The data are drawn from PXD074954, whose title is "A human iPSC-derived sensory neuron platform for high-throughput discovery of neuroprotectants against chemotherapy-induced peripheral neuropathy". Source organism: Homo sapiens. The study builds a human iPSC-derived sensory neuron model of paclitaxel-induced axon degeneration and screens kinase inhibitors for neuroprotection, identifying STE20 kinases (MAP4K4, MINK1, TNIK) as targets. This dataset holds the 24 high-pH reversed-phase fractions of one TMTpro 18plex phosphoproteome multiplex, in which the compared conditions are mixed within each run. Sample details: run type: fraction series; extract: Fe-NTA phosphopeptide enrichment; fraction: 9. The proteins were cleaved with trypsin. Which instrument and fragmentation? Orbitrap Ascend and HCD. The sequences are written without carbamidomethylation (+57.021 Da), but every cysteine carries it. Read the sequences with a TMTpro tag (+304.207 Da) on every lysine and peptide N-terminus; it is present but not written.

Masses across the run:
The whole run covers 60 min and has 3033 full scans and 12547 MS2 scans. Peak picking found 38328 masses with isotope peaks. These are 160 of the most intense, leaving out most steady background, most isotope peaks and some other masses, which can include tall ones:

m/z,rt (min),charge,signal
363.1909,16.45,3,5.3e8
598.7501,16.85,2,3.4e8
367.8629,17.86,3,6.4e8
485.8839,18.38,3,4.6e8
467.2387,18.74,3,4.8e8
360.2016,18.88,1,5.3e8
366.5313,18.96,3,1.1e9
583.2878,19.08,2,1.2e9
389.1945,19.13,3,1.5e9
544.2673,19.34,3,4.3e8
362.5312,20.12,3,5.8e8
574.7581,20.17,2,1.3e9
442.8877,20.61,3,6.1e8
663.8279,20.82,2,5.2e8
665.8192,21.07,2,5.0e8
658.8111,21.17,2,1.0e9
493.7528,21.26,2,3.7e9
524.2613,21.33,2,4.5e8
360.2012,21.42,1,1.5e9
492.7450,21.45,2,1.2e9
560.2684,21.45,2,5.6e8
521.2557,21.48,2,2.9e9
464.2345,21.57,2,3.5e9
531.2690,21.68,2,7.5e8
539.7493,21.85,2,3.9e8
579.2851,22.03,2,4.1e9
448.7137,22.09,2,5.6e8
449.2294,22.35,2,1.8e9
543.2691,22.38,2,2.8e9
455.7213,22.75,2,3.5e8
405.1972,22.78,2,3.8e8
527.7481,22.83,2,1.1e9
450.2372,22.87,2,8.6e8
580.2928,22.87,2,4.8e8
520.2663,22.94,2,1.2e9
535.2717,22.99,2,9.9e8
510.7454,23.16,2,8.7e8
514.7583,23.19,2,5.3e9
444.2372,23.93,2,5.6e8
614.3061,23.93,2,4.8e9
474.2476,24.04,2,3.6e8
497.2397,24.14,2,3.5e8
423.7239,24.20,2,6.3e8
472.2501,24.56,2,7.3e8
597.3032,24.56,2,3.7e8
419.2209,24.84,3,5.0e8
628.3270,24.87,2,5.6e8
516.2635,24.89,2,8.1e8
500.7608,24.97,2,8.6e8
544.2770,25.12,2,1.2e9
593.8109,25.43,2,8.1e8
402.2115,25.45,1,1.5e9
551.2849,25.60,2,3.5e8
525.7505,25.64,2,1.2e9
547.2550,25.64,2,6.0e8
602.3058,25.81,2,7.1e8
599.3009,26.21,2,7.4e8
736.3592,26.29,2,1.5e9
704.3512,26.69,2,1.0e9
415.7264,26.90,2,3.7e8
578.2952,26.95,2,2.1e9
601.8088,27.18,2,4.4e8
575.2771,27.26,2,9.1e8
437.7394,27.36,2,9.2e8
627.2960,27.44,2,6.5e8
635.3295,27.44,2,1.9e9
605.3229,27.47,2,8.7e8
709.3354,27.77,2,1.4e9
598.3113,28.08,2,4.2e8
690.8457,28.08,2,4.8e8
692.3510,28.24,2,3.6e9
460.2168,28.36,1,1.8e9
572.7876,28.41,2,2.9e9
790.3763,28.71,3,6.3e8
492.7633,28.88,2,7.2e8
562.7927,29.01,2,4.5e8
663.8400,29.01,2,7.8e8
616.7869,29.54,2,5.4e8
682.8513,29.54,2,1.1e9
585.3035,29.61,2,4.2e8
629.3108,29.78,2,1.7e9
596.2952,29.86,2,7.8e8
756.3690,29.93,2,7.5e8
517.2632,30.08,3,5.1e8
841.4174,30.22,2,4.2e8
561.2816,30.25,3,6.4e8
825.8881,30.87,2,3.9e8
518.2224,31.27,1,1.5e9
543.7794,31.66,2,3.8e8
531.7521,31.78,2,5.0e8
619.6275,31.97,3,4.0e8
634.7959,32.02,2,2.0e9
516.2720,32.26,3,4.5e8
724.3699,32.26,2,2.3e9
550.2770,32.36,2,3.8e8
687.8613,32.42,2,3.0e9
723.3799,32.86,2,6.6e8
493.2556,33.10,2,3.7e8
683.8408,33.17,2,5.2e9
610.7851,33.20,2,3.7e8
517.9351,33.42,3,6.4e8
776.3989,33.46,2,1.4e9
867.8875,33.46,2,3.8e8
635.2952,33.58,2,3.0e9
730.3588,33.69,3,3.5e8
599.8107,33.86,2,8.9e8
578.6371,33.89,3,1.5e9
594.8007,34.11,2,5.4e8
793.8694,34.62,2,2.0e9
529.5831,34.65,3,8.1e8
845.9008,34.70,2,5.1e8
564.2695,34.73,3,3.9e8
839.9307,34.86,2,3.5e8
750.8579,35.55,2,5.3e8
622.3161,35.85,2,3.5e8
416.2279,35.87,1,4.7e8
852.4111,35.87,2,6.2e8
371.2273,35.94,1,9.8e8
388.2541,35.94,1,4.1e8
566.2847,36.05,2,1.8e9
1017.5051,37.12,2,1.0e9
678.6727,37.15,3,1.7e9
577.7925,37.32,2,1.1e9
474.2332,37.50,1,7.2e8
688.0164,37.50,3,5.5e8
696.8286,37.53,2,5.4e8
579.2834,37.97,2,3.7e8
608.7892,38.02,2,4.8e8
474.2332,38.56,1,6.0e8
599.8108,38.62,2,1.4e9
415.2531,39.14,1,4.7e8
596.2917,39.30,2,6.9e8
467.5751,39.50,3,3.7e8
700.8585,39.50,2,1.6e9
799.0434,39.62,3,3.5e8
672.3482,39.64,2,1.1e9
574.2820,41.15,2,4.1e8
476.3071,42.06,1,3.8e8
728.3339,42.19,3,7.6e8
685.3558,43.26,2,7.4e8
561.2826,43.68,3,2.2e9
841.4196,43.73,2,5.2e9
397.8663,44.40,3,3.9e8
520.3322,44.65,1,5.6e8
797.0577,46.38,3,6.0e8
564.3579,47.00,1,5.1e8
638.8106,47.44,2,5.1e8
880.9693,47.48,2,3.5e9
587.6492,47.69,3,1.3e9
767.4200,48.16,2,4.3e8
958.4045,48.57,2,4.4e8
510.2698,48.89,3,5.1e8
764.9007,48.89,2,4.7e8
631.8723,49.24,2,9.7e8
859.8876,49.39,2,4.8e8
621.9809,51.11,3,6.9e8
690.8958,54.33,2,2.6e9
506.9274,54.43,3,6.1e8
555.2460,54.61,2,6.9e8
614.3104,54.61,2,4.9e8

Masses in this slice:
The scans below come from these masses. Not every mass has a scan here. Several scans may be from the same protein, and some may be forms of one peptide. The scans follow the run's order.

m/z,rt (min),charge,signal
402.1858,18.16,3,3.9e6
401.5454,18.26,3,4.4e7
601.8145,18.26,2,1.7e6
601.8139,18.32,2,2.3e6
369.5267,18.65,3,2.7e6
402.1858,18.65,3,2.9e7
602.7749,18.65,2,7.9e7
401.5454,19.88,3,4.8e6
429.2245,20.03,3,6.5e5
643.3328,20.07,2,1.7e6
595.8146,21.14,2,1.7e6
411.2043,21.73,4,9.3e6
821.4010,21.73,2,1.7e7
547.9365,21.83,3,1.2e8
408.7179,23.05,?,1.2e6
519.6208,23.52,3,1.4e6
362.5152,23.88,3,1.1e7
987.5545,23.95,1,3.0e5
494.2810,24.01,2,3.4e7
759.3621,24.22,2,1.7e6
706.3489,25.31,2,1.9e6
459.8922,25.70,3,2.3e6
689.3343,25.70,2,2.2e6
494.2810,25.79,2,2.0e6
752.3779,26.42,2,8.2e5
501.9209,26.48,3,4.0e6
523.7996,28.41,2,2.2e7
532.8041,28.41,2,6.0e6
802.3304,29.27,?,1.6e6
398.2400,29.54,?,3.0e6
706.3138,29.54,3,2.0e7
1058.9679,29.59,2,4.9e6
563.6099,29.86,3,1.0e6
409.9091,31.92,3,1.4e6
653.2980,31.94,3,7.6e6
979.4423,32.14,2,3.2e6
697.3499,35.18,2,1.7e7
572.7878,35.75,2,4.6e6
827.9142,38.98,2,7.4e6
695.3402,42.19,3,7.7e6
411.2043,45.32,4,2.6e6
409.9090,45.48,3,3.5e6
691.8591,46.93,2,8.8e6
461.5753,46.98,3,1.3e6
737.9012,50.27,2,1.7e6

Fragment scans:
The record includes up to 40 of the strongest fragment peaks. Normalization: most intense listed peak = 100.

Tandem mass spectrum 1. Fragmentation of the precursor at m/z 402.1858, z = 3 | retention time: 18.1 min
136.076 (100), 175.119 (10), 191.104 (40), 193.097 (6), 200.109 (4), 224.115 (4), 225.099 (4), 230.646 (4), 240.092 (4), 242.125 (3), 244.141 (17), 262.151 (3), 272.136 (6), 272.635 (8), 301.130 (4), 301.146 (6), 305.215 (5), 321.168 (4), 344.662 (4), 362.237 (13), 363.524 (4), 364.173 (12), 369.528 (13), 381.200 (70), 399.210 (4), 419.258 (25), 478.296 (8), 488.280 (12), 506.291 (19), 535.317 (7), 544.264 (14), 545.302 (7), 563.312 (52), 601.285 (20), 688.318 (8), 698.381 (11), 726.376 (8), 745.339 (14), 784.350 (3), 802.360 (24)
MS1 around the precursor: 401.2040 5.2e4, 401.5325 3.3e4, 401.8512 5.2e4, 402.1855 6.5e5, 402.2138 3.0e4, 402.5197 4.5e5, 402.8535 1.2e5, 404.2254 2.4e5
What it could be:
1. GGSGYHS[+79.9663]R, confident
Source protein: Serine/arginine repetitive matrix protein 2 (SRRM2, Q9UQ35)
Fragment matches:
- y1+, 175.119
- y3++, 240.092
- b1+, 362.237
- b2+, 419.258
- b3+, 506.291
- b4+, 563.312
- b5+, 726.376
- y2-H3PO4+, 244.141
- y3-H3PO4+, 381.200
- y3-H3PO4++, 191.104
- y4-H3PO4+, 544.264
- y4-H3PO4++, 272.635
- y5-H3PO4+, 601.285
- y5-H3PO4++, 301.146
- y6-H3PO4+, 688.318
- y6-H3PO4++, 344.662
- y7-H3PO4+, 745.339
- b3-H2O+, 488.280
- b4-H2O+, 545.302
- a3+, 478.296
- a4+, 535.317
- a5+, 698.381
- p-H3PO4+++, 369.528
- internal YH, 301.130
- imm Y, 136.076
- intact tag, 305.215

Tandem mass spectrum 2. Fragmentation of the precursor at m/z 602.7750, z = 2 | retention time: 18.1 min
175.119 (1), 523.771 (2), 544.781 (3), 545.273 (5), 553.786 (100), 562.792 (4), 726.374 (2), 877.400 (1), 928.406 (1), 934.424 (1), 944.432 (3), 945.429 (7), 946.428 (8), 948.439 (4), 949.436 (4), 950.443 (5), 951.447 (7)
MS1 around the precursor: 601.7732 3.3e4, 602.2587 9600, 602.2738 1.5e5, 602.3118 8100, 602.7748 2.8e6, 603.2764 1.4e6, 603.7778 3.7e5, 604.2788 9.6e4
What it could be:
1. GGSGYHS[+79.9663]R, fairly confident
Source protein: Serine/arginine repetitive matrix protein 2 (SRRM2, Q9UQ35)
Fragment matches:
- y1+, 175.119
- b5+, 726.374
- p-H3PO4++, 553.786

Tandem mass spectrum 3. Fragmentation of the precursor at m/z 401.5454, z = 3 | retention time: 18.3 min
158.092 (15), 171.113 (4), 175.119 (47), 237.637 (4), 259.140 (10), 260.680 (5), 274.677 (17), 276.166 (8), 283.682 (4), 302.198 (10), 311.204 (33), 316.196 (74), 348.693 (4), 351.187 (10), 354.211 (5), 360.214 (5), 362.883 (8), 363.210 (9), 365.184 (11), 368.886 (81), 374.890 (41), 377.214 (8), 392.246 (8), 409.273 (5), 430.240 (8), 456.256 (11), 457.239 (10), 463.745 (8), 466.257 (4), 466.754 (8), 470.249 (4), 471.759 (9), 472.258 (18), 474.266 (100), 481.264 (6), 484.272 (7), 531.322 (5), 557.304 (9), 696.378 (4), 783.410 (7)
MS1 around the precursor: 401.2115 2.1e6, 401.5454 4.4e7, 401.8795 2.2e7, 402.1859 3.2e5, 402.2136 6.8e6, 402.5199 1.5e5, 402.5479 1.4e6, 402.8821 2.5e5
What it could be:
1. SRT[+79.9663]PTTR, confident
Source protein: Serine/arginine repetitive matrix protein 2 (SRRM2, Q9UQ35)
Fragment matches:
- y1+, 175.119
- y2+, 276.166
- y3+, 377.214
- y4+, 474.266
- y4++, 237.637
- b1+, 392.246
- b2++, 274.677
- b3++, 365.184
- y1-NH3+, 158.092
- y2-NH3+, 259.140
- y4-H2O+, 456.256
- y4-NH3+, 457.239
- y5-H3PO4+, 557.304
- b2-NH3+, 531.322
- b3-H3PO4++, 316.196
- p-H3PO4+++, 368.886

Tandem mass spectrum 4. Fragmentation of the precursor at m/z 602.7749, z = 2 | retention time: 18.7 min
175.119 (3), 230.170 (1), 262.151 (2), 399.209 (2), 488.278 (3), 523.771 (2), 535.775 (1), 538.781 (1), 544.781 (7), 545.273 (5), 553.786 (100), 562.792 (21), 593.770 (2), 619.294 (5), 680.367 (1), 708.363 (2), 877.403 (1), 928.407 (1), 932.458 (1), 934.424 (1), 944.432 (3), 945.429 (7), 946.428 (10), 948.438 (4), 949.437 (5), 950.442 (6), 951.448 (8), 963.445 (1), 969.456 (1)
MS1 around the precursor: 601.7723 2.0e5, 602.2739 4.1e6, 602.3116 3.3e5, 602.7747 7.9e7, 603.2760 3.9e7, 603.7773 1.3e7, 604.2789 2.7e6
What it could be:
1. GGS[+79.9663]GYHSR, confident
Source protein: Serine/arginine repetitive matrix protein 2 (SRRM2, Q9UQ35)
Fragment matches:
- y1+, 175.119
- y2+, 262.151
- y3+, 399.209
- y5+, 619.294
- b3-H3PO4+, 488.278
- b5-H3PO4+, 708.363
- b7-H3PO4+, 932.458
- p-H3PO4++, 553.786
- p-H2O++, 593.770

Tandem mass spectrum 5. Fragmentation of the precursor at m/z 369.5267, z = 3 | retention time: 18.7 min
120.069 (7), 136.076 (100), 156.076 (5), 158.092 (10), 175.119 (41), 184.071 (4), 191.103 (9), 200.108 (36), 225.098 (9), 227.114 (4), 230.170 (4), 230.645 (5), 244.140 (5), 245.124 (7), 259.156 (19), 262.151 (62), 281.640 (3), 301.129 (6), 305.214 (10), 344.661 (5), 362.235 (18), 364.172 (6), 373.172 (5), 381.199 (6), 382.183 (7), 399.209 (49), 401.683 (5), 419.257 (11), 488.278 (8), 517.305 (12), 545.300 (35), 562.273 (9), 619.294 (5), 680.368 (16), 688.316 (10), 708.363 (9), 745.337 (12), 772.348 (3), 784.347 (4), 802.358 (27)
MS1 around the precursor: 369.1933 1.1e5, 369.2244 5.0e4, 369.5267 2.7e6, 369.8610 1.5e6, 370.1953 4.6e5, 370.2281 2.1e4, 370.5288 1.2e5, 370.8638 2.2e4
Compared with scan 4, this peptide measures about 97.98 Da lighter. The peaks in common include that scan's y1+, y2+, y3+ and y5+.
What it could be:
1. GGS[-18.0106]GYHSR, fairly confident
Source protein: Serine/arginine repetitive matrix protein 2 (SRRM2, Q9UQ35)
Fragment matches:
- y1+, 175.119
- y2+, 262.151
- y3+, 399.209
- y3++, 200.108
- y4+, 562.273
- y4++, 281.640
- y5+, 619.294
- y6+, 688.316
- y6++, 344.661
- y7+, 745.337
- y7++, 373.172
- b1+, 362.235
- b2+, 419.257
- b3+, 488.278
- b4+, 545.300
- b5+, 708.363
- y1-NH3+, 158.092
- y2-H2O+, 244.140
- y2-NH3+, 245.124
- y3-H2O+, 381.199
- y3-NH3+, 382.183
- y3-H2O++, 191.103
- a4+, 517.305
- a5+, 680.368
- internal GS[-18.0106]G, 184.071
- internal HS, 225.098
- internal YH, 301.129
- imm Y, 136.076
- intact tag, 305.214

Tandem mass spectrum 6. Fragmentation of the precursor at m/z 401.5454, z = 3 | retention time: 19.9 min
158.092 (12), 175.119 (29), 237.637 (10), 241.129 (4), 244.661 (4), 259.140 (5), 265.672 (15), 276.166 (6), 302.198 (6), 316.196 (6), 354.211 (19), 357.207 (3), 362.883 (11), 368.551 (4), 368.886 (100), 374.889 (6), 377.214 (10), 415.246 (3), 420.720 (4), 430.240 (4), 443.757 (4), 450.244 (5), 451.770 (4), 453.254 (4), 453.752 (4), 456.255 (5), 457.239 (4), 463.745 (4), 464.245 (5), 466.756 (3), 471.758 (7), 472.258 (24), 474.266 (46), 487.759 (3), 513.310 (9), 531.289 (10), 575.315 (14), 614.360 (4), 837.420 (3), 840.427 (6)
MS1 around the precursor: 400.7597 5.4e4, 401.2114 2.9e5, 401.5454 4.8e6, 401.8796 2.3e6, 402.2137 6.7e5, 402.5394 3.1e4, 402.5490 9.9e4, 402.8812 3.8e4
Same precursor as scan 3, but 2 min later. A modification may sit on another residue here, which would move the fragments between the two sites. The peaks in common include scan 3's y1+, y2+, y3+, y4+ and y4++.
What it could be:
1. S[+79.9663]RTPTTR, confident
Source protein: Serine/arginine repetitive matrix protein 2 (SRRM2, Q9UQ35)
Fragment matches:
- y1+, 175.119
- y2+, 276.166
- y3+, 377.214
- y4+, 474.266
- y4++, 237.637
- y5+, 575.315
- y1-NH3+, 158.092
- y2-NH3+, 259.140
- y4-H2O+, 456.255
- y4-NH3+, 457.239
- y6-H2O++, 357.207
- b2-H3PO4++, 265.672
- b3-H3PO4++, 316.196
- b5-H3PO4++, 415.246
- p-H3PO4+++, 368.886

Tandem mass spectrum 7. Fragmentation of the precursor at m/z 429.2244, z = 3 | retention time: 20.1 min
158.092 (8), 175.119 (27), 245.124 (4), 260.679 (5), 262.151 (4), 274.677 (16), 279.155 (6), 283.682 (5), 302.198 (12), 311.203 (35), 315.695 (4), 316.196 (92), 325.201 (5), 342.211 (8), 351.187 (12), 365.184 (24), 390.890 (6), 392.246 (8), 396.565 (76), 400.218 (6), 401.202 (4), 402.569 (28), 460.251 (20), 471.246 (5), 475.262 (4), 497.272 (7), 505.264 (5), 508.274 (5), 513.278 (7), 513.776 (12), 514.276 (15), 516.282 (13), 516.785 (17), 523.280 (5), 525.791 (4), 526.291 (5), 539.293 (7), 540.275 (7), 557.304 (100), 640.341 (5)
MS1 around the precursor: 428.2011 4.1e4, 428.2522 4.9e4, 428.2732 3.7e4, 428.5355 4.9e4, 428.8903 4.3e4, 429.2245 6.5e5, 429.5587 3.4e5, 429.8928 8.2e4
What it could be:
1. SRT[+79.9663]PPTSR, confident
Source protein: Serine/arginine repetitive matrix protein 2 (SRRM2, Q9UQ35)
Fragment matches:
- y1+, 175.119
- y2+, 262.151
- y4+, 460.251
- y5+, 557.304
- y5++, 279.155
- b1+, 392.246
- b2++, 274.677
- b3++, 365.184
- y1-NH3+, 158.092
- y2-NH3+, 245.124
- y5-H2O+, 539.293
- y5-NH3+, 540.275
- y6-H3PO4+, 640.341
- b3-H3PO4++, 316.196
- p-H3PO4+++, 396.565

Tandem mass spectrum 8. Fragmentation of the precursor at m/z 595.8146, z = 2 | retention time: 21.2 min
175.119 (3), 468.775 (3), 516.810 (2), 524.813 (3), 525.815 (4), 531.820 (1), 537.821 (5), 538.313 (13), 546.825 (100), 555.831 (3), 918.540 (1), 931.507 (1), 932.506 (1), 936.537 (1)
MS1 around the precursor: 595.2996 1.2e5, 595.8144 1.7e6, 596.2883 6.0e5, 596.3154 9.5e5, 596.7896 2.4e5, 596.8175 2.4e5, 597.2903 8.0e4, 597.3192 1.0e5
What it could be:
1. S[+79.9663]RTSVTR, doubtful
2. SRTS[+79.9663]VTR, doubtful
3. SRT[+79.9663]SVTR, doubtful
4. SRTSVT[+79.9663]R, doubtful
Source protein: Serine/arginine repetitive matrix protein 2 (SRRM2, Q9UQ35), if the peptide is right
Fragment matches (best match):
- y1+, 175.119
- b6-H3PO4+, 918.540
- p-H3PO4++, 546.825

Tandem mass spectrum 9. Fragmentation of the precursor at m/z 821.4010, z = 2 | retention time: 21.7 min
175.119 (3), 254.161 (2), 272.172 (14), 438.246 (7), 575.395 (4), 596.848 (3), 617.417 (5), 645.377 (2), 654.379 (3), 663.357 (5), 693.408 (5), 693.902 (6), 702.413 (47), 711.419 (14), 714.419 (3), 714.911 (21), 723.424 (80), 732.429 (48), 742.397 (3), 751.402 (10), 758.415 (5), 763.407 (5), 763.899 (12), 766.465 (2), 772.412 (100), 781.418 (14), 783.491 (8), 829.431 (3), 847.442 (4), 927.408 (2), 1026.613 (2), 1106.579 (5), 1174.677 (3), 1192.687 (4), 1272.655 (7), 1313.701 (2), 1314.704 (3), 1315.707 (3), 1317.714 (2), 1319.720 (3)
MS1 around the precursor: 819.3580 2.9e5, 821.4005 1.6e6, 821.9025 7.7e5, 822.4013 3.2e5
What it could be:
1. RRPS[+79.9663]PQPS[+79.9663]PR, confident
Source protein: Serine/arginine repetitive matrix protein 2 (SRRM2, Q9UQ35)
Fragment matches:
- y1+, 175.119
- y2+, 272.172
- b2+, 617.417
- b6+, 1106.579
- y2-H2O+, 254.161
- y4-H3PO4+, 438.246
- y6-H3PO4+, 663.357
- y8-H3PO4+, 927.408
- b4-H3PO4+, 783.491
- b8-H3PO4+, 1272.655
- p-H3PO4++, 772.412

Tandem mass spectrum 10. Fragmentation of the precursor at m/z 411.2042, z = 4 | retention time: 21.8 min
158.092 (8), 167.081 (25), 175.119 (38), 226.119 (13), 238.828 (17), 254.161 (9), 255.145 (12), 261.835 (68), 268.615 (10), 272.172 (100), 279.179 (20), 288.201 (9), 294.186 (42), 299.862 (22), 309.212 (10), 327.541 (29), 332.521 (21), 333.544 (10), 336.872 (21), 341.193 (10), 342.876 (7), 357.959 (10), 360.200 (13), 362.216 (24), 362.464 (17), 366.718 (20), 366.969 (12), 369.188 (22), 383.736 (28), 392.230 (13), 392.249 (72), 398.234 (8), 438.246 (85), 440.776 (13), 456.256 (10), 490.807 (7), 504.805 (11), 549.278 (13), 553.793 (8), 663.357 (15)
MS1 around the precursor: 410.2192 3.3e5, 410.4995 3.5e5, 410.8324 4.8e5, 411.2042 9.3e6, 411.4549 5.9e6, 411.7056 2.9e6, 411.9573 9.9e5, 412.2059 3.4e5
What it could be:
1. RRPS[+79.9663]PQPS[+79.9663]PR, confident
Source protein: Serine/arginine repetitive matrix protein 2 (SRRM2, Q9UQ35)
Fragment matches:
- y1+, 175.119
- y2+, 272.172
- y4++, 268.615
- b2++, 309.212
- b3+++, 238.828
- b6++, 553.793
- y1-NH3+, 158.092
- y2-H2O+, 254.161
- y2-NH3+, 255.145
- y3-H3PO4+, 341.193
- y4-H3PO4+, 438.246
- y6-H3PO4+, 663.357
- b4-H3PO4++, 392.249
- b5-H3PO4++, 440.776
- b6-H3PO4++, 504.805
- internal PQ, 226.119

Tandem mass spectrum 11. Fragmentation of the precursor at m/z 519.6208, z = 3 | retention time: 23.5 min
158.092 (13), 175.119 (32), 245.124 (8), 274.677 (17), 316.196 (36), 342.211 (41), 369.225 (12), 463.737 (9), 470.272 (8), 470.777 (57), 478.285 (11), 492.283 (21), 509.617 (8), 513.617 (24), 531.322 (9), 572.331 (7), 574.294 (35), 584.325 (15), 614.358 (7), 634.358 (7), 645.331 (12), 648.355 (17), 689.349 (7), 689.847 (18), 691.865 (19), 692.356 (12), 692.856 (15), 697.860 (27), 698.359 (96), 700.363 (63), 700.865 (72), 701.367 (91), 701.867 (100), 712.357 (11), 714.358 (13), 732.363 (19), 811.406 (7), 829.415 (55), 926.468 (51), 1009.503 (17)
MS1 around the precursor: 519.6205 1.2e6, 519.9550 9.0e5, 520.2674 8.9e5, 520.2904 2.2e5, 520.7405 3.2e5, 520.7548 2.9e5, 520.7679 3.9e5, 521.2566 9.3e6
What it could be:
1. SRT[-18.0106]PPSAPSQSR, fairly confident
Source protein: Serine/arginine repetitive matrix protein 2 (SRRM2, Q9UQ35)
Fragment matches:
- y1+, 175.119
- y5+, 574.294
- y6+, 645.331
- y7+, 732.363
- y8+, 829.415
- y9+, 926.468
- y9++, 463.737
- y10+, 1009.503
- b2++, 274.677
- b3++, 316.196
- b7++, 492.283
- b9++, 584.325
- b10++, 648.355
- b11++, 691.865
- y1-NH3+, 158.092
- y2-NH3+, 245.124
- y7-H2O+, 714.358
- y8-H2O+, 811.406
- b2-NH3+, 531.322
- b3-NH3+, 614.358
- p-H2O+++, 513.617

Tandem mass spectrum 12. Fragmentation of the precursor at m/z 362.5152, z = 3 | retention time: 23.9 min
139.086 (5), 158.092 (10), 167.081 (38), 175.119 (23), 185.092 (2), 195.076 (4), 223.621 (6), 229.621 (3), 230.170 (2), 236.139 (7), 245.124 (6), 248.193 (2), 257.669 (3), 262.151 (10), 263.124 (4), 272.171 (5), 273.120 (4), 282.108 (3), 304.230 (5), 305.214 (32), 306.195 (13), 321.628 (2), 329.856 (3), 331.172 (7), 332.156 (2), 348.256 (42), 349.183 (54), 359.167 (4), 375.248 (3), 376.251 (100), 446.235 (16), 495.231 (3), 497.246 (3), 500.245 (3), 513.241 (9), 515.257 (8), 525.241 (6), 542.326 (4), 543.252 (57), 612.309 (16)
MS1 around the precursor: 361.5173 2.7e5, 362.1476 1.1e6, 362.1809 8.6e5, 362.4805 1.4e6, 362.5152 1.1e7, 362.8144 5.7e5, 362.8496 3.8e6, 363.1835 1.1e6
What it could be:
1. APS[+79.9663]PSSR, confident
Source protein: Serine/arginine repetitive matrix protein 2 (SRRM2, Q9UQ35)
Fragment matches:
- y1+, 175.119
- y2+, 262.151
- y3+, 349.183
- y4+, 446.235
- y4++, 223.621
- b1+, 376.251
- y1-NH3+, 158.092
- y2-NH3+, 245.124
- y3-H2O+, 331.172
- y3-NH3+, 332.156
- y5-H3PO4+, 515.257
- b3-H3PO4+, 542.326
- a1+, 348.256
- a3+, 612.309
- p-H3PO4+++, 329.856
- internal PS-H2O, 167.081
- internal PS, 185.092
- intact tag, 305.214

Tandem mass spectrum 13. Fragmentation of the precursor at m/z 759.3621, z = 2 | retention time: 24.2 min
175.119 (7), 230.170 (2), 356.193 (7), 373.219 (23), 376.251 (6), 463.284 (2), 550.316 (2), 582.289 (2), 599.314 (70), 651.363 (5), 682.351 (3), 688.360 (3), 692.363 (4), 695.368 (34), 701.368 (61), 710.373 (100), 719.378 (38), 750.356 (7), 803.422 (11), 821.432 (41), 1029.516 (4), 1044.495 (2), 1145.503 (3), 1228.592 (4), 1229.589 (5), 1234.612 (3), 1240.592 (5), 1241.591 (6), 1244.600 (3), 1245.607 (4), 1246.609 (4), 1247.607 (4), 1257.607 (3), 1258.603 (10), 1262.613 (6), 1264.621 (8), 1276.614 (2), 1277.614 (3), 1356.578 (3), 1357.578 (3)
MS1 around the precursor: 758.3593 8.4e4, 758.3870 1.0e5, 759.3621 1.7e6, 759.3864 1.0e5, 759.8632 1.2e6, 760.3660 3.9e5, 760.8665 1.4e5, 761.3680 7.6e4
What it could be:
1. ASSTST[+79.9663]PEPTR, fairly confident
2. ASSTS[+79.9663]TPEPTR, doubtful
Source protein: Protein enabled homolog (ENAH, Q8N8S7)
Fragment matches (best match):
- y1+, 175.119
- y3+, 373.219
- y5+, 599.314
- b1+, 376.251
- b2+, 463.284
- b3+, 550.316
- b4+, 651.363
- b8+, 1145.503
- y3-NH3+, 356.193
- y5-NH3+, 582.289
- y6-H3PO4+, 682.351
- y10-H3PO4+, 1044.495
- b6-H3PO4+, 821.432
- p-H3PO4++, 710.373
- p-H2O++, 750.356

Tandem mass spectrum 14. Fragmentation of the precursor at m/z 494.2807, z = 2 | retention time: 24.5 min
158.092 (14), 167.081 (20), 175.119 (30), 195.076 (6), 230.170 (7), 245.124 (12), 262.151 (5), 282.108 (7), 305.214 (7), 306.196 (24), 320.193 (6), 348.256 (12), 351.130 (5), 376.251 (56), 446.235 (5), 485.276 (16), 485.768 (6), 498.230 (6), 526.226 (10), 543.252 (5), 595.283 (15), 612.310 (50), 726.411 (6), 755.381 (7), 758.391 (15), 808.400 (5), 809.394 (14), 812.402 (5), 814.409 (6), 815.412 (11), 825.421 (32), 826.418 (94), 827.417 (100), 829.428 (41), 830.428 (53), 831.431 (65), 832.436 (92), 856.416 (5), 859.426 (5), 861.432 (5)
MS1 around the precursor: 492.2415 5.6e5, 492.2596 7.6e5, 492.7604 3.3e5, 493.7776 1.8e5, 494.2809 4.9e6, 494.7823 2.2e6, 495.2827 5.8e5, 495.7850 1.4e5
Relative to scan 12, this peptide measures about 97.98 Da lighter. The peaks in common include that scan's b1+, y1+, y2+ and y4+.
What it could be:
1. APS[-18.0106]PSSR, fairly confident
Source protein: Serine/arginine repetitive matrix protein 2 (SRRM2, Q9UQ35)
Fragment matches:
- y1+, 175.119
- y2+, 262.151
- y4+, 446.235
- y6+, 612.310
- b1+, 376.251
- b5+, 726.411
- y1-NH3+, 158.092
- y2-NH3+, 245.124
- y5-NH3+, 498.230
- y6-NH3+, 595.283
- a1+, 348.256
- p-H2O++, 485.276
- p-NH3++, 485.768
- intact tag, 305.214

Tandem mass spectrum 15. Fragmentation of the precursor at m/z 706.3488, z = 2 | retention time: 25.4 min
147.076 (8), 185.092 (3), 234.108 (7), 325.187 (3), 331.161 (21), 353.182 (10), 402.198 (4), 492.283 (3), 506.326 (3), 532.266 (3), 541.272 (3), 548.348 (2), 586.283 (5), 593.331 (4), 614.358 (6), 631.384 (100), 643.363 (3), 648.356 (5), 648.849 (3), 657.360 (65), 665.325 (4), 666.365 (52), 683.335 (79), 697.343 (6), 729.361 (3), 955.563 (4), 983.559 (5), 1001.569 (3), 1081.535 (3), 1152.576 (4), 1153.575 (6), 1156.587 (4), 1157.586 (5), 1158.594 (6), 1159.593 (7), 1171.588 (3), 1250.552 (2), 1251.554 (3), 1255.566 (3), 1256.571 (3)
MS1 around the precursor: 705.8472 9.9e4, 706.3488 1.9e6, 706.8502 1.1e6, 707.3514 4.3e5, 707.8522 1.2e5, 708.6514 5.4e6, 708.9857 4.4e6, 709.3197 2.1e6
What it could be:
1. SRT[+79.9663]PPSAPSQ, fairly confident
2. S[+79.9663]RTPPSAPSQ, doubtful
Source protein: Serine/arginine repetitive matrix protein 2 (SRRM2, Q9UQ35)
Fragment matches (best match):
- y1+, 147.076
- y2+, 234.108
- y3+, 331.161
- y4+, 402.198
- y6+, 586.283
- y7+, 683.335
- b2+, 548.348
- b3+, 729.361
- b7+, 1081.535
- b7++, 541.272
- y7-H2O+, 665.325
- b3-H3PO4+, 631.384
- b7-H3PO4+, 983.559
- b7-H3PO4++, 492.283
- b7-H2O++, 532.266
- p-H3PO4++, 657.360
- p-H2O++, 697.343
- internal PS, 185.092
- internal PPSA, 353.182

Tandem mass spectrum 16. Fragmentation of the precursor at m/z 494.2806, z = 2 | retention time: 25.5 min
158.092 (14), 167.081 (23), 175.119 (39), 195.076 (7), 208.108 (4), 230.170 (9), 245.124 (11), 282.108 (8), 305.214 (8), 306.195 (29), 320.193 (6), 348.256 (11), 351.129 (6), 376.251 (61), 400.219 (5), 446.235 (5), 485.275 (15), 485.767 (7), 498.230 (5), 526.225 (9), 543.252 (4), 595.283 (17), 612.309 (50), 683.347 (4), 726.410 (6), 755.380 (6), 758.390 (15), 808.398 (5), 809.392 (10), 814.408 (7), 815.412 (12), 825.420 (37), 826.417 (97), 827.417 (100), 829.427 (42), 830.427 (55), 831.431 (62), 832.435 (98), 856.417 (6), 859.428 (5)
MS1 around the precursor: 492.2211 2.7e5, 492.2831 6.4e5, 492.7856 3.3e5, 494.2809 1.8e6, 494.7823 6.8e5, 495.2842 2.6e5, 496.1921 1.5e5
The same precursor as scan 14. Recurring here: that scan's b1+, b5+, y1+, y4+ and y6+.
What it could be:
1. APS[-18.0106]PSSR, fairly confident
Source protein: Serine/arginine repetitive matrix protein 2 (SRRM2, Q9UQ35)
Fragment matches:
- y1+, 175.119
- y4+, 446.235
- y6+, 612.309
- b1+, 376.251
- b5+, 726.410
- y1-NH3+, 158.092
- y2-NH3+, 245.124
- y5-NH3+, 498.230
- y6-NH3+, 595.283
- a1+, 348.256
- p-H2O++, 485.275
- p-NH3++, 485.767
- intact tag, 305.214

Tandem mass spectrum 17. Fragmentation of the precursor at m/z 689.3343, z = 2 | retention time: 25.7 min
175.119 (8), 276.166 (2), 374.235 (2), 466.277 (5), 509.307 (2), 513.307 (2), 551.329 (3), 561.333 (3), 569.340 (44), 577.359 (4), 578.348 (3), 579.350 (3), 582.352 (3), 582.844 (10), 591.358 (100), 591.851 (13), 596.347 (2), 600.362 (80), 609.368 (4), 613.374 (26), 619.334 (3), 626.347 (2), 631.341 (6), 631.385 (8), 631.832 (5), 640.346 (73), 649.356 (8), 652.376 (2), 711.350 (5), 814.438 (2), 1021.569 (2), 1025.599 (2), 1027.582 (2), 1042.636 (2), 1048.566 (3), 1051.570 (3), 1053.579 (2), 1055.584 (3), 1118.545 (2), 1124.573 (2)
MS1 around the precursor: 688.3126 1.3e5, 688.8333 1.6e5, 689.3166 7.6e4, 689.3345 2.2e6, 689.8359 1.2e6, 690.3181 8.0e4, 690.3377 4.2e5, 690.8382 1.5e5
What it could be:
1. S[+79.9663]RT[+79.9663]PPVTR, confident
Source protein: Serine/arginine repetitive matrix protein 2 (SRRM2, Q9UQ35)
Fragment matches:
- y1+, 175.119
- y2+, 276.166
- y5+, 569.340
- y5-H2O+, 551.329
- y6-H3PO4+, 652.376
- b3-H3PO4+, 711.350
- p-H3PO4++, 640.346

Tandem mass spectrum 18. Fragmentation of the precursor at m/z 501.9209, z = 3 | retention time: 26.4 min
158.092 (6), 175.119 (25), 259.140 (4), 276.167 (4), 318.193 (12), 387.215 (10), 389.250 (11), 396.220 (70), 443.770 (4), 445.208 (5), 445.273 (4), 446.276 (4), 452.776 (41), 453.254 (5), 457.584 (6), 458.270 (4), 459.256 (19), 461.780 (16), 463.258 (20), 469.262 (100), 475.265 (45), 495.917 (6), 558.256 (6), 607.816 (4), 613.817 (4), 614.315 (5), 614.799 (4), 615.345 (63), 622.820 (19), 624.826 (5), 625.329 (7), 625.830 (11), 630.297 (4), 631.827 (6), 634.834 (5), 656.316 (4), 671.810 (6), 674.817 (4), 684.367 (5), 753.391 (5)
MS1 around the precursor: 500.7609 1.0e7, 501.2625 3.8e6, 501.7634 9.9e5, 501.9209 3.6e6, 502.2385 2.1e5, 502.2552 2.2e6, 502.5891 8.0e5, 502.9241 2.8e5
What it could be:
1. SSRSS[+79.9663]PELTR, fairly confident
2. SSRS[+79.9663]SPELTR, doubtful
Source protein: Serine/arginine repetitive matrix protein 2 (SRRM2, Q9UQ35)
Fragment matches (best match):
- y1+, 175.119
- y2+, 276.167
- y3+, 389.250
- y5+, 615.345
- b3++, 318.193
- b5++, 445.208
- b7++, 558.256
- b8++, 614.799
- y1-NH3+, 158.092
- y2-NH3+, 259.140
- y6-H3PO4+, 684.367
- b5-H3PO4++, 396.220
- b9-H2O++, 656.316
- p-H3PO4+++, 469.262
- p-H2O+++, 495.917

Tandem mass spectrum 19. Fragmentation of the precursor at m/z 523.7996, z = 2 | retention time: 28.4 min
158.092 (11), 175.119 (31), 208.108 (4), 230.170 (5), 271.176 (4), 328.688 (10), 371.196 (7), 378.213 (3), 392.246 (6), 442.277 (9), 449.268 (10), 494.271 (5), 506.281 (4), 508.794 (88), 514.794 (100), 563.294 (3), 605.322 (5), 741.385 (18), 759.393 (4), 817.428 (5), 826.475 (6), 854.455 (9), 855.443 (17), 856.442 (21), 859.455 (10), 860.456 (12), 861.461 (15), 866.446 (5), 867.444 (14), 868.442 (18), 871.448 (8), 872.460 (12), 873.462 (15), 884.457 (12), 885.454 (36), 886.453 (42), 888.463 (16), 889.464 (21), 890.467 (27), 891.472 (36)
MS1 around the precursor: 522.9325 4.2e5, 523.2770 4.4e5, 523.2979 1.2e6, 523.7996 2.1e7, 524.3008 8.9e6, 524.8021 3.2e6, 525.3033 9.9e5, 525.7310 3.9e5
What it could be:
1. SGSS[-18.0106]PGLR, leaning
2. SGS[-18.0106]SPGLR, doubtful
Source protein: Serine/arginine repetitive matrix protein 2 (SRRM2, Q9UQ35)
Fragment matches (best match):
- y1+, 175.119
- y4+, 442.277
- b1+, 392.246
- b2+, 449.268
- b4+, 605.322
- b6+, 759.393
- y1-NH3+, 158.092
- y2-NH3+, 271.176
- y5-NH3+, 494.271
- b6-H2O+, 741.385
- p-H2O++, 514.794

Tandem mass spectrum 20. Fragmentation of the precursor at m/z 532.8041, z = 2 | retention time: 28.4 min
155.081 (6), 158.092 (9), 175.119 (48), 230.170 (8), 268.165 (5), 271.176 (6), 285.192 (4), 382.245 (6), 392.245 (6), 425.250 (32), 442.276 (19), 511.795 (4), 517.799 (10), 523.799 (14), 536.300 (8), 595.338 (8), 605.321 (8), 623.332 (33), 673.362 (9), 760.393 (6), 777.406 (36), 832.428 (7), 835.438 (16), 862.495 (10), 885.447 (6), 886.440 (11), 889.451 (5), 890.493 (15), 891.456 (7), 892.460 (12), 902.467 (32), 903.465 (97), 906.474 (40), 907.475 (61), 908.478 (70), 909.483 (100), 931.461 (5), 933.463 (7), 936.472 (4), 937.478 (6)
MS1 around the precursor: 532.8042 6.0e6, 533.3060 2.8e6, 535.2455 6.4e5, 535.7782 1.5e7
What it could be:
1. SGSSPGLR, confident
Source protein: Serine/arginine repetitive matrix protein 2 (SRRM2, Q9UQ35)
Fragment matches:
- y1+, 175.119
- y4+, 442.276
- y7+, 673.362
- b1+, 392.245
- b3+, 536.300
- b4+, 623.332
- b6+, 777.406
- b7+, 890.493
- y1-NH3+, 158.092
- y2-NH3+, 271.176
- y4-NH3+, 425.250
- b4-H2O+, 605.321
- a4+, 595.338
- a7+, 862.495
- p-H2O++, 523.799
- internal PGL, 268.165

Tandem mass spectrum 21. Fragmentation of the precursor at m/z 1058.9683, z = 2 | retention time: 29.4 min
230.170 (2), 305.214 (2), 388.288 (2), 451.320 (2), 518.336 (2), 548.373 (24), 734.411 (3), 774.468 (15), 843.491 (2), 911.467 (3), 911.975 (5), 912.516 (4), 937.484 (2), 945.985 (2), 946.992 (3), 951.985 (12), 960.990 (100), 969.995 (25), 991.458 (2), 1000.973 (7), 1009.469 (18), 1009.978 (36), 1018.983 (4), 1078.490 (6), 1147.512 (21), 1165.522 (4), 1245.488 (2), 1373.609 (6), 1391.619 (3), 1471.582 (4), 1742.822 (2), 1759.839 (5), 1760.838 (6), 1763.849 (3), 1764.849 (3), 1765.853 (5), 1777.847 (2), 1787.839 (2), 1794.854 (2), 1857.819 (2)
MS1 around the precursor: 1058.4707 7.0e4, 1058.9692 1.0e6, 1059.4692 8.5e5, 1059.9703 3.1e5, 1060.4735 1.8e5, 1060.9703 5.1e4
What it could be:
1. GRSECDS[+79.9663]S[+79.9663]PEPK, confident
Source protein: Serine/arginine repetitive matrix protein 2 (SRRM2, Q9UQ35)
Fragment matches:
- y1+, 451.320
- y2+, 548.373
- y4+, 774.468
- b2+, 518.336
- b4+, 734.411
- b6+, 1009.469
- y5-H3PO4+, 843.491
- b6-H2O+, 991.458
- b7-H3PO4+, 1078.490
- b8-H3PO4+, 1245.488
- b10-H3PO4+, 1471.582
- p-H3PO4++, 1009.978
- intact tag, 305.214

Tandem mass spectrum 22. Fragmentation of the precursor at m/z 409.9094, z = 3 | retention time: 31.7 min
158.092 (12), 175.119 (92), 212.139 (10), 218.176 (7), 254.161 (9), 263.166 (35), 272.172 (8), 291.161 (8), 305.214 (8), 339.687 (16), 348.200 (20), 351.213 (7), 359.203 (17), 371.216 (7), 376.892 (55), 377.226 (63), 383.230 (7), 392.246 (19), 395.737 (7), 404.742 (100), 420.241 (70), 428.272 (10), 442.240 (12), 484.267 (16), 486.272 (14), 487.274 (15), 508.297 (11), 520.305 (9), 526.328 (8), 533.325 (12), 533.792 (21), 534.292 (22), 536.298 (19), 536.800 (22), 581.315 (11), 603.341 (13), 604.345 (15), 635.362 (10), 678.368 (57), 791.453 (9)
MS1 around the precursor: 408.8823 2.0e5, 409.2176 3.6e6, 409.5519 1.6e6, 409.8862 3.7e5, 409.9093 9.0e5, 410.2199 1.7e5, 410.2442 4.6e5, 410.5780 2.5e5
What it could be:
1. DIPRT[-18.0106]PSR, fairly confident
Source protein: Serine/arginine repetitive matrix protein 2 (SRRM2, Q9UQ35)
Fragment matches:
- y1+, 175.119
- y3+, 359.203
- y4+, 442.240
- y6++, 348.200
- y7++, 404.742
- b1+, 420.241
- b2+, 533.325
- y1-NH3+, 158.092
- y5-NH3+, 581.315
- y5-NH3++, 291.161
- y6-NH3+, 678.368
- y6-NH3++, 339.687
- y7-NH3+, 791.453
- y7-H2O++, 395.737
- a1+, 392.246
- internal PR, 254.161
- intact tag, 305.214

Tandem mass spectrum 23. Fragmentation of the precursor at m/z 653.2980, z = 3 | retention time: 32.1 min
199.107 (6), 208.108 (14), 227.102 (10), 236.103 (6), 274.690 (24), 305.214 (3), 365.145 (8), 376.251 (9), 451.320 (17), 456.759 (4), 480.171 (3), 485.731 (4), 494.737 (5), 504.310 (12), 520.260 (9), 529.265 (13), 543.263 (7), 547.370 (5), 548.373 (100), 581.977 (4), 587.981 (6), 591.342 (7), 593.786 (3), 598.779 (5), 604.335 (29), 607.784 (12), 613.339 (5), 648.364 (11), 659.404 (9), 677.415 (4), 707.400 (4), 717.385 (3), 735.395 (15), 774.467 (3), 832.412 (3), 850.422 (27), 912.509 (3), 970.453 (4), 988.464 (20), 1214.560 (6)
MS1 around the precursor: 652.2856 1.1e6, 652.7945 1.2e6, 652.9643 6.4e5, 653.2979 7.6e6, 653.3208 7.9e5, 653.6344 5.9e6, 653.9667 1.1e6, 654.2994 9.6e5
What it could be:
1. AQSGSDS[+79.9663]S[+79.9663]PEPK, confident
Source protein: Serine/arginine repetitive matrix protein 2 (SRRM2, Q9UQ35)
Fragment matches:
- y1+, 451.320
- y2+, 548.373
- y2++, 274.690
- y3+, 677.415
- y4+, 774.467
- b1+, 376.251
- b2+, 504.310
- b3+, 591.342
- b4+, 648.364
- b5+, 735.395
- b6+, 850.422
- y3-H2O+, 659.404
- b5-H2O+, 717.385
- b6-H2O+, 832.412
- a5+, 707.400
- internal PE-CO, 199.107
- internal PE, 227.102
- intact tag, 305.214

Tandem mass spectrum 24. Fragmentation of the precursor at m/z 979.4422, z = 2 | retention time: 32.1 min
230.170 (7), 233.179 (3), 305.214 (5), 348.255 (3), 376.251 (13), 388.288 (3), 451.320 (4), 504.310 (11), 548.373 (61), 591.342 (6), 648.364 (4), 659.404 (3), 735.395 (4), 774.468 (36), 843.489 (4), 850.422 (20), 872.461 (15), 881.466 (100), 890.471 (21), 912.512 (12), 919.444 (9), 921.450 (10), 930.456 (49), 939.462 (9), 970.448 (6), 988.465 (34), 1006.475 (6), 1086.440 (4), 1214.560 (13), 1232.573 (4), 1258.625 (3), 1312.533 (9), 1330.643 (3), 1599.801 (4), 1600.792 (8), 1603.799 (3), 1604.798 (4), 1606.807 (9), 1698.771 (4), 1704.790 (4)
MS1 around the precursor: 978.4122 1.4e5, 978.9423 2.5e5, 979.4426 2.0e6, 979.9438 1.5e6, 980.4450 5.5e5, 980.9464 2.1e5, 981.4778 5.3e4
Same neutral mass as scan 23, in a different charge state and at about the same time. Recurring here: that scan's b2+, b3+, b4+, b5+, b6+, y1+, y2+ and y4+.
What it could be:
1. AQSGSDS[+79.9663]S[+79.9663]PEPK, confident
Source protein: Serine/arginine repetitive matrix protein 2 (SRRM2, Q9UQ35)
Fragment matches:
- y1+, 451.320
- y2+, 548.373
- y4+, 774.468
- b1+, 376.251
- b2+, 504.310
- b3+, 591.342
- b4+, 648.364
- b5+, 735.395
- b6+, 850.422
- y3-H2O+, 659.404
- y5-H3PO4+, 843.489
- b7-H3PO4+, 919.444
- b8-H3PO4+, 1086.440
- b10-H3PO4+, 1312.533
- a1+, 348.255
- p-H3PO4++, 930.456
- intact tag, 305.214

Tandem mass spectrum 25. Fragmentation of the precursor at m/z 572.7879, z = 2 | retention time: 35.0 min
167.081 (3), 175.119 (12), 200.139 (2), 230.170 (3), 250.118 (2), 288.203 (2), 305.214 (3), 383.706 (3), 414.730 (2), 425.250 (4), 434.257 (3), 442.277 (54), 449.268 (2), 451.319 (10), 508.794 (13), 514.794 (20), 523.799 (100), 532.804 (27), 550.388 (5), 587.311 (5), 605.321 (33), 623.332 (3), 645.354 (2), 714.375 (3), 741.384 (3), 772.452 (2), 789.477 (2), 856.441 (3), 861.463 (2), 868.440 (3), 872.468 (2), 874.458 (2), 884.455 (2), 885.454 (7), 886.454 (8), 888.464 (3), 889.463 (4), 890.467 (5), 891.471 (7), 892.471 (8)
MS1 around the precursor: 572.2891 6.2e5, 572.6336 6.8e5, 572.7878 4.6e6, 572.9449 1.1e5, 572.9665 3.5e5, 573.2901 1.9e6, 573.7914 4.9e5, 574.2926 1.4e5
What it could be:
1. SGSS[+79.9663]PGLR, fairly confident
2. SGS[+79.9663]SPGLR, doubtful
Source protein: Serine/arginine repetitive matrix protein 2 (SRRM2, Q9UQ35)
Fragment matches (best match):
- y1+, 175.119
- y2+, 288.203
- y4+, 442.277
- b2+, 449.268
- y4-NH3+, 425.250
- b4-H3PO4+, 605.321
- b7-H3PO4+, 872.468
- p-H3PO4++, 523.799
- intact tag, 305.214

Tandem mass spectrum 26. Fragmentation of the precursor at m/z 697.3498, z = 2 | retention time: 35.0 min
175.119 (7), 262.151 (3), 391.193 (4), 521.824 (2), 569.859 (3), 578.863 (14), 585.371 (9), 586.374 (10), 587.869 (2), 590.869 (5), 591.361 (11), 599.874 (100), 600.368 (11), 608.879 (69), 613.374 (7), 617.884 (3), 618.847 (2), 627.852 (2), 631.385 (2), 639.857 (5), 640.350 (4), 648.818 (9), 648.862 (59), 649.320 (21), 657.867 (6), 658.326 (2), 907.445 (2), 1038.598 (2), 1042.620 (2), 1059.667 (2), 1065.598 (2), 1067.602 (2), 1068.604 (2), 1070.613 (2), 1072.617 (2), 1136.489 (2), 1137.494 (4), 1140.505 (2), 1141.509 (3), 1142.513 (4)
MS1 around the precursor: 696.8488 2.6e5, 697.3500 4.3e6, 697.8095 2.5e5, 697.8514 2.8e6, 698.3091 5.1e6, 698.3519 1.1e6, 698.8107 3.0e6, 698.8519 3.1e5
What it could be:
1. S[+79.9663]RT[+79.9663]PLISR, tentative
Source protein: Serine/arginine repetitive matrix protein 2 (SRRM2, Q9UQ35), if the peptide is right
Fragment matches:
- y1+, 175.119
- y2+, 262.151
- y5+, 585.371

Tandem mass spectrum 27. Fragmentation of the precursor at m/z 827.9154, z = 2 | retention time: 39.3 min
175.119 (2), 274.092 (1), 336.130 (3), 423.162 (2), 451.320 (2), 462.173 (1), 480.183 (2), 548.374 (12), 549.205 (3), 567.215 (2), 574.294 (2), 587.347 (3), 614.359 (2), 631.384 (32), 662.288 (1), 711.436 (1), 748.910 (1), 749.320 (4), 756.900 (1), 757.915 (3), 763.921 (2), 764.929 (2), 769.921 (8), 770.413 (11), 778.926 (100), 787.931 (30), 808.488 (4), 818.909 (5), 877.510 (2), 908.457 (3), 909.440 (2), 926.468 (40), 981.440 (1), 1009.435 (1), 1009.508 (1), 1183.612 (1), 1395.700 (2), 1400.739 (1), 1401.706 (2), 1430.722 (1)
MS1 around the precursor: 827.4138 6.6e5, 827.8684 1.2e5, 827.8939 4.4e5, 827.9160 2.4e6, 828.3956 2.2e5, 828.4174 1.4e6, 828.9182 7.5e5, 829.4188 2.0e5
Compared with scan 11, this peptide measures about 97.98 Da heavier. Shared peaks include scan 11's y1+, y5+ and y9+.
What it could be:
1. SRT[+79.9663]PPSAPSQSR, leaning
2. S[+79.9663]RTPPSAPSQSR, doubtful
Source protein: Serine/arginine repetitive matrix protein 2 (SRRM2, Q9UQ35)
Fragment matches (best match):
- y1+, 175.119
- y5+, 574.294
- y9+, 926.468
- y9-H2O+, 908.457
- y9-NH3+, 909.440
- y10-H3PO4+, 1009.508
- b3-H3PO4+, 631.384
- p-H3PO4++, 778.926
- p-H2O++, 818.909

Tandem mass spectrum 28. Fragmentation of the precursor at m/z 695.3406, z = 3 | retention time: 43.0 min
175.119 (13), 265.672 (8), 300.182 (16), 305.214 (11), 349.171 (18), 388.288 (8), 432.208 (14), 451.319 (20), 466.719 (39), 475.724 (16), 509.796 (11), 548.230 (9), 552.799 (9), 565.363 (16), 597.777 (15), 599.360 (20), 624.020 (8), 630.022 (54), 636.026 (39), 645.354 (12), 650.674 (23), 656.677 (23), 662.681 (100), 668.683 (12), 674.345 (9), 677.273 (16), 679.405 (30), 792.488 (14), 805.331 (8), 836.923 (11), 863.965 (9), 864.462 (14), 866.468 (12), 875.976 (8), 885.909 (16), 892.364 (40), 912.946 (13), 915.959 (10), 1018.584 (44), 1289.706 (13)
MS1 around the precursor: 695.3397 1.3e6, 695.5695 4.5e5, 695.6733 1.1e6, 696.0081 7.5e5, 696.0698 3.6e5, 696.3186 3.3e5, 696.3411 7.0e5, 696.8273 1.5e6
What it could be:
1. S[+79.9663]RS[+79.9663]PSSPELNNK, fairly confident
Source protein: Serine/arginine repetitive matrix protein 2 (SRRM2, Q9UQ35)
Fragment matches:
- y1+, 451.319
- y2+, 565.363
- y3+, 679.405
- y4+, 792.488
- y6+, 1018.584
- y6++, 509.796
- y9+, 1289.706
- y9++, 645.354
- b4+, 892.364
- b2-H3PO4++, 265.672
- b3-H3PO4++, 349.171
- b8-H3PO4++, 597.777
- p-H3PO4+++, 662.681
- intact tag, 305.214

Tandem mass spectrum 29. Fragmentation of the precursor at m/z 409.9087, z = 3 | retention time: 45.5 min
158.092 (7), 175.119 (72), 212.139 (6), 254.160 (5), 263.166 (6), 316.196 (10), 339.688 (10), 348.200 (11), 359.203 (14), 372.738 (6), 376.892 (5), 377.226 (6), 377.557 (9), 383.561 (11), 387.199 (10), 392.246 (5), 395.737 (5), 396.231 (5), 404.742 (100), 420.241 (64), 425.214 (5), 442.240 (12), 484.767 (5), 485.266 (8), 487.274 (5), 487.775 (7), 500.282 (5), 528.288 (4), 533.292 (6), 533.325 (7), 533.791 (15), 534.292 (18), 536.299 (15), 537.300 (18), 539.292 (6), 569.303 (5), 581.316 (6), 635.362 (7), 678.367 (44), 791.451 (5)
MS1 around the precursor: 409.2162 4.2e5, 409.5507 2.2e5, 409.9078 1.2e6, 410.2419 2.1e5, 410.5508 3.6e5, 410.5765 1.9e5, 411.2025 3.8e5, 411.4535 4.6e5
Same precursor as scan 22, but 14 min later. Recurring here: that scan's b1+, b2+, y1+, y3+, y4+, y6++ and y7++.
What it could be:
1. DIPRT[-18.0106]PSR, fairly confident
Source protein: Serine/arginine repetitive matrix protein 2 (SRRM2, Q9UQ35)
Fragment matches:
- y1+, 175.119
- y3+, 359.203
- y4+, 442.240
- y6++, 348.200
- y7++, 404.742
- b1+, 420.241
- b2+, 533.325
- y1-NH3+, 158.092
- y4-NH3+, 425.214
- y5-NH3+, 581.316
- y6-NH3+, 678.367
- y6-NH3++, 339.688
- y7-NH3+, 791.451
- y7-H2O++, 395.737
- y7-NH3++, 396.231
- a1+, 392.246
- internal PR, 254.160

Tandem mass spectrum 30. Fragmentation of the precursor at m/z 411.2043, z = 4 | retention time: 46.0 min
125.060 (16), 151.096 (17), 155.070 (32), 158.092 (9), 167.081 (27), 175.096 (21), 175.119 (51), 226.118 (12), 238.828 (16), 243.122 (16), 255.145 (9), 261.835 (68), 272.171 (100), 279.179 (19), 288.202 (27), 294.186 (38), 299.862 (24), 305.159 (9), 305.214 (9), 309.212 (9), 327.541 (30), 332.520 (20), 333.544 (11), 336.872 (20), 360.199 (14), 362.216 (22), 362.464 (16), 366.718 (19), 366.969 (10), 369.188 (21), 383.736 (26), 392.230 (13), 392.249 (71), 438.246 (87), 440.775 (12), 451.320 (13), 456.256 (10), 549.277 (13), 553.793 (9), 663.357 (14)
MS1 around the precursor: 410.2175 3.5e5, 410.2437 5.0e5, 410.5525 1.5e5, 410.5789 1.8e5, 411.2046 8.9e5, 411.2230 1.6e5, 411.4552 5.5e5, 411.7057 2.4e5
The same precursor as scan 10, but 24 min later. The peaks in common include that scan's b2++, b3+++, b6++, y1+ and y2+.
What it could be:
1. RRPS[+79.9663]PQPS[+79.9663]PR, confident
Source protein: Serine/arginine repetitive matrix protein 2 (SRRM2, Q9UQ35)
Fragment matches:
- y1+, 175.119
- y2+, 272.171
- b2++, 309.212
- b3+++, 238.828
- b6++, 553.793
- y1-NH3+, 158.092
- y2-NH3+, 255.145
- y4-H3PO4+, 438.246
- y6-H3PO4+, 663.357
- b4-H3PO4++, 392.249
- b5-H3PO4++, 440.775
- intact tag, 305.214

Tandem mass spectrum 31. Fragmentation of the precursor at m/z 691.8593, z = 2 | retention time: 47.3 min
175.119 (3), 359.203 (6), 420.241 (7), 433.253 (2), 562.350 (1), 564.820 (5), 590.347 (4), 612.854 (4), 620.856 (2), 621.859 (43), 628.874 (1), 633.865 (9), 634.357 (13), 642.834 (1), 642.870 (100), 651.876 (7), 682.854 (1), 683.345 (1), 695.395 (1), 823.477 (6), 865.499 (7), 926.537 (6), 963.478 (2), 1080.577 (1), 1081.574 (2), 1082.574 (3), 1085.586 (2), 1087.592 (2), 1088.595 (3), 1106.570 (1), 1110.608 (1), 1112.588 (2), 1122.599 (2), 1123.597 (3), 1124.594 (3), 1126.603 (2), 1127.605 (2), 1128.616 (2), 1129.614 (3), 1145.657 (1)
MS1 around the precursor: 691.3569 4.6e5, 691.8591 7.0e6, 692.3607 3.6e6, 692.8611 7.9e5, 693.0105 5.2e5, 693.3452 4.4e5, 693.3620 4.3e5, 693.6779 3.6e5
What it could be:
1. DGLPRT[+79.9663]PSR, confident
Source protein: Serine/arginine repetitive matrix protein 2 (SRRM2, Q9UQ35)
Fragment matches:
- y1+, 175.119
- y3+, 359.203
- y8+, 963.478
- b1+, 420.241
- b3+, 590.347
- y6-H3PO4+, 695.395
- y8-H3PO4+, 865.499
- y8-H3PO4++, 433.253
- b6-H3PO4+, 926.537
- a3+, 562.350
- p-H3PO4++, 642.870
- p-H2O++, 682.854
- p-NH3++, 683.345

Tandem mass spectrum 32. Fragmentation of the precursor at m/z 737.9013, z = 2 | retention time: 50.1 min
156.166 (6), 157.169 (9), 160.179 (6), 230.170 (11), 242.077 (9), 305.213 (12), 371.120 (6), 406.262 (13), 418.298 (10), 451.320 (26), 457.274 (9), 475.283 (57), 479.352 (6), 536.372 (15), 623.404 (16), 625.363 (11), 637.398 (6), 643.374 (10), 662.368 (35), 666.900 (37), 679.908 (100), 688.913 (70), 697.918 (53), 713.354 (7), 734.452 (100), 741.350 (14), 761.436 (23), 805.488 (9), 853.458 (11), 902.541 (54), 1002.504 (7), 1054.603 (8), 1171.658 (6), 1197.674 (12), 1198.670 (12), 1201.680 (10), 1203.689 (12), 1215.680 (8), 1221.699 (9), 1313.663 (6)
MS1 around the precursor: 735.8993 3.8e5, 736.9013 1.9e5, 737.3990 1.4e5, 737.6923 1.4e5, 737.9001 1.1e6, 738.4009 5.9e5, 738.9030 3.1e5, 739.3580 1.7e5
What it could be:
1. TS[+79.9663]PAPWK, confident
Source protein: Serine/arginine repetitive matrix protein 2 (SRRM2, Q9UQ35)
Fragment matches:
- y1+, 451.320
- y2+, 637.398
- y3+, 734.452
- y4+, 805.488
- y5+, 902.541
- b1+, 406.262
- b4+, 741.350
- b2-H3PO4+, 475.283
- b4-H3PO4+, 643.374
- a4+, 713.354
- p-H3PO4++, 688.913
- intact tag, 305.213

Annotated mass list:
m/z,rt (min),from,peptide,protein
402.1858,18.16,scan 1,GGSGYHS[+79.9663]R,SRRM2
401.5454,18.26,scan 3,SRT[+79.9663]PTTR,SRRM2
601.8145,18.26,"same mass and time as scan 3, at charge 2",SRT[+79.9663]PTTR,SRRM2
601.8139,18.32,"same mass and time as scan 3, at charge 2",SRT[+79.9663]PTTR,SRRM2
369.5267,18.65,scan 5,GGS[-18.0106]GYHSR,SRRM2
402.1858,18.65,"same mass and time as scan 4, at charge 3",GGS[+79.9663]GYHSR,SRRM2
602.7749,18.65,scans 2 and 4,GGS[+79.9663]GYHSR,SRRM2
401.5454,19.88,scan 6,S[+79.9663]RTPTTR,SRRM2
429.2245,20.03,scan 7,SRT[+79.9663]PPTSR,SRRM2
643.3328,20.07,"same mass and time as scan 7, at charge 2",SRT[+79.9663]PPTSR,SRRM2
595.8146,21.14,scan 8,S[+79.9663]RTSVTR (only a guess),"SRRM2, if the peptide is right"
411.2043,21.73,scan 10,RRPS[+79.9663]PQPS[+79.9663]PR,SRRM2
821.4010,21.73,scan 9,RRPS[+79.9663]PQPS[+79.9663]PR,SRRM2
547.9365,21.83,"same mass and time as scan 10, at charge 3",RRPS[+79.9663]PQPS[+79.9663]PR,SRRM2
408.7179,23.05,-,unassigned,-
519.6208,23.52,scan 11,SRT[-18.0106]PPSAPSQSR,SRRM2
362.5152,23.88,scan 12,APS[+79.9663]PSSR,SRRM2
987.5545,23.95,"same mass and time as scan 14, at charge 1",APS[-18.0106]PSSR,SRRM2
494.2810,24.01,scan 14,APS[-18.0106]PSSR,SRRM2
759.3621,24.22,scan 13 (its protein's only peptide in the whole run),ASSTST[+79.9663]PEPTR (site uncertain),ENAH (rests on one peptide)
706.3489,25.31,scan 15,SRT[+79.9663]PPSAPSQ (site uncertain),SRRM2
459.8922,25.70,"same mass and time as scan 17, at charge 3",S[+79.9663]RT[+79.9663]PPVTR,SRRM2
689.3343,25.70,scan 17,S[+79.9663]RT[+79.9663]PPVTR,SRRM2
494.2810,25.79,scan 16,APS[-18.0106]PSSR,SRRM2
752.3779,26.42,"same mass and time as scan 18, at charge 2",SSRSS[+79.9663]PELTR (site uncertain),SRRM2
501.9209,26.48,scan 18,SSRSS[+79.9663]PELTR (site uncertain),SRRM2
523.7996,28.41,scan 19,SGSS[-18.0106]PGLR (site uncertain),SRRM2
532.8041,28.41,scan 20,SGSSPGLR,SRRM2
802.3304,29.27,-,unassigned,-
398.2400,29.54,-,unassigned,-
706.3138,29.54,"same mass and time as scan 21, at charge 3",GRSECDS[+79.9663]S[+79.9663]PEPK,SRRM2
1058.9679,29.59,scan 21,GRSECDS[+79.9663]S[+79.9663]PEPK,SRRM2
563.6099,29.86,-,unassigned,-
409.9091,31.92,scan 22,DIPRT[-18.0106]PSR,SRRM2
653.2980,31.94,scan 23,AQSGSDS[+79.9663]S[+79.9663]PEPK,SRRM2
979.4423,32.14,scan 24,AQSGSDS[+79.9663]S[+79.9663]PEPK,SRRM2
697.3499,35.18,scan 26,S[+79.9663]RT[+79.9663]PLISR (uncertain),"SRRM2, if the peptide is right"
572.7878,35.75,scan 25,SGSS[+79.9663]PGLR (site uncertain),SRRM2
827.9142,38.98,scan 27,SRT[+79.9663]PPSAPSQSR (site uncertain),SRRM2
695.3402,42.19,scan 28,S[+79.9663]RS[+79.9663]PSSPELNNK,SRRM2
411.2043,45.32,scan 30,RRPS[+79.9663]PQPS[+79.9663]PR,SRRM2
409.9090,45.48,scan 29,DIPRT[-18.0106]PSR,SRRM2
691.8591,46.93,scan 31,DGLPRT[+79.9663]PSR,SRRM2
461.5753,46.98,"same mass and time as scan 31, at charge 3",DGLPRT[+79.9663]PSR,SRRM2
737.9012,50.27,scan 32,TS[+79.9663]PAPWK,SRRM2

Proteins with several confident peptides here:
- Scans 1, 2, 3, 4, 5, 6, 7, 9, 10, 11, 12, 14, 15, 16, 17, 18, 19, 20, 21, 22, 23, 24, 25, 27, 28, 29, 30, 31 and 32: 16 peptides of Serine/arginine repetitive matrix protein 2 (SRRM2, Q9UQ35). These scans cover residues 1429-1437, 1441-1448, 1468-1487, 1497-1508, 1614-1625, 1690-1699, 1816-1823, 1842-1849, 1856-1862, 1925-1932, 1937-1943, 2407-2418, 2424-2430 and 2699-2708 of its 2752 residues. Scans 8 and 26 may belong here too.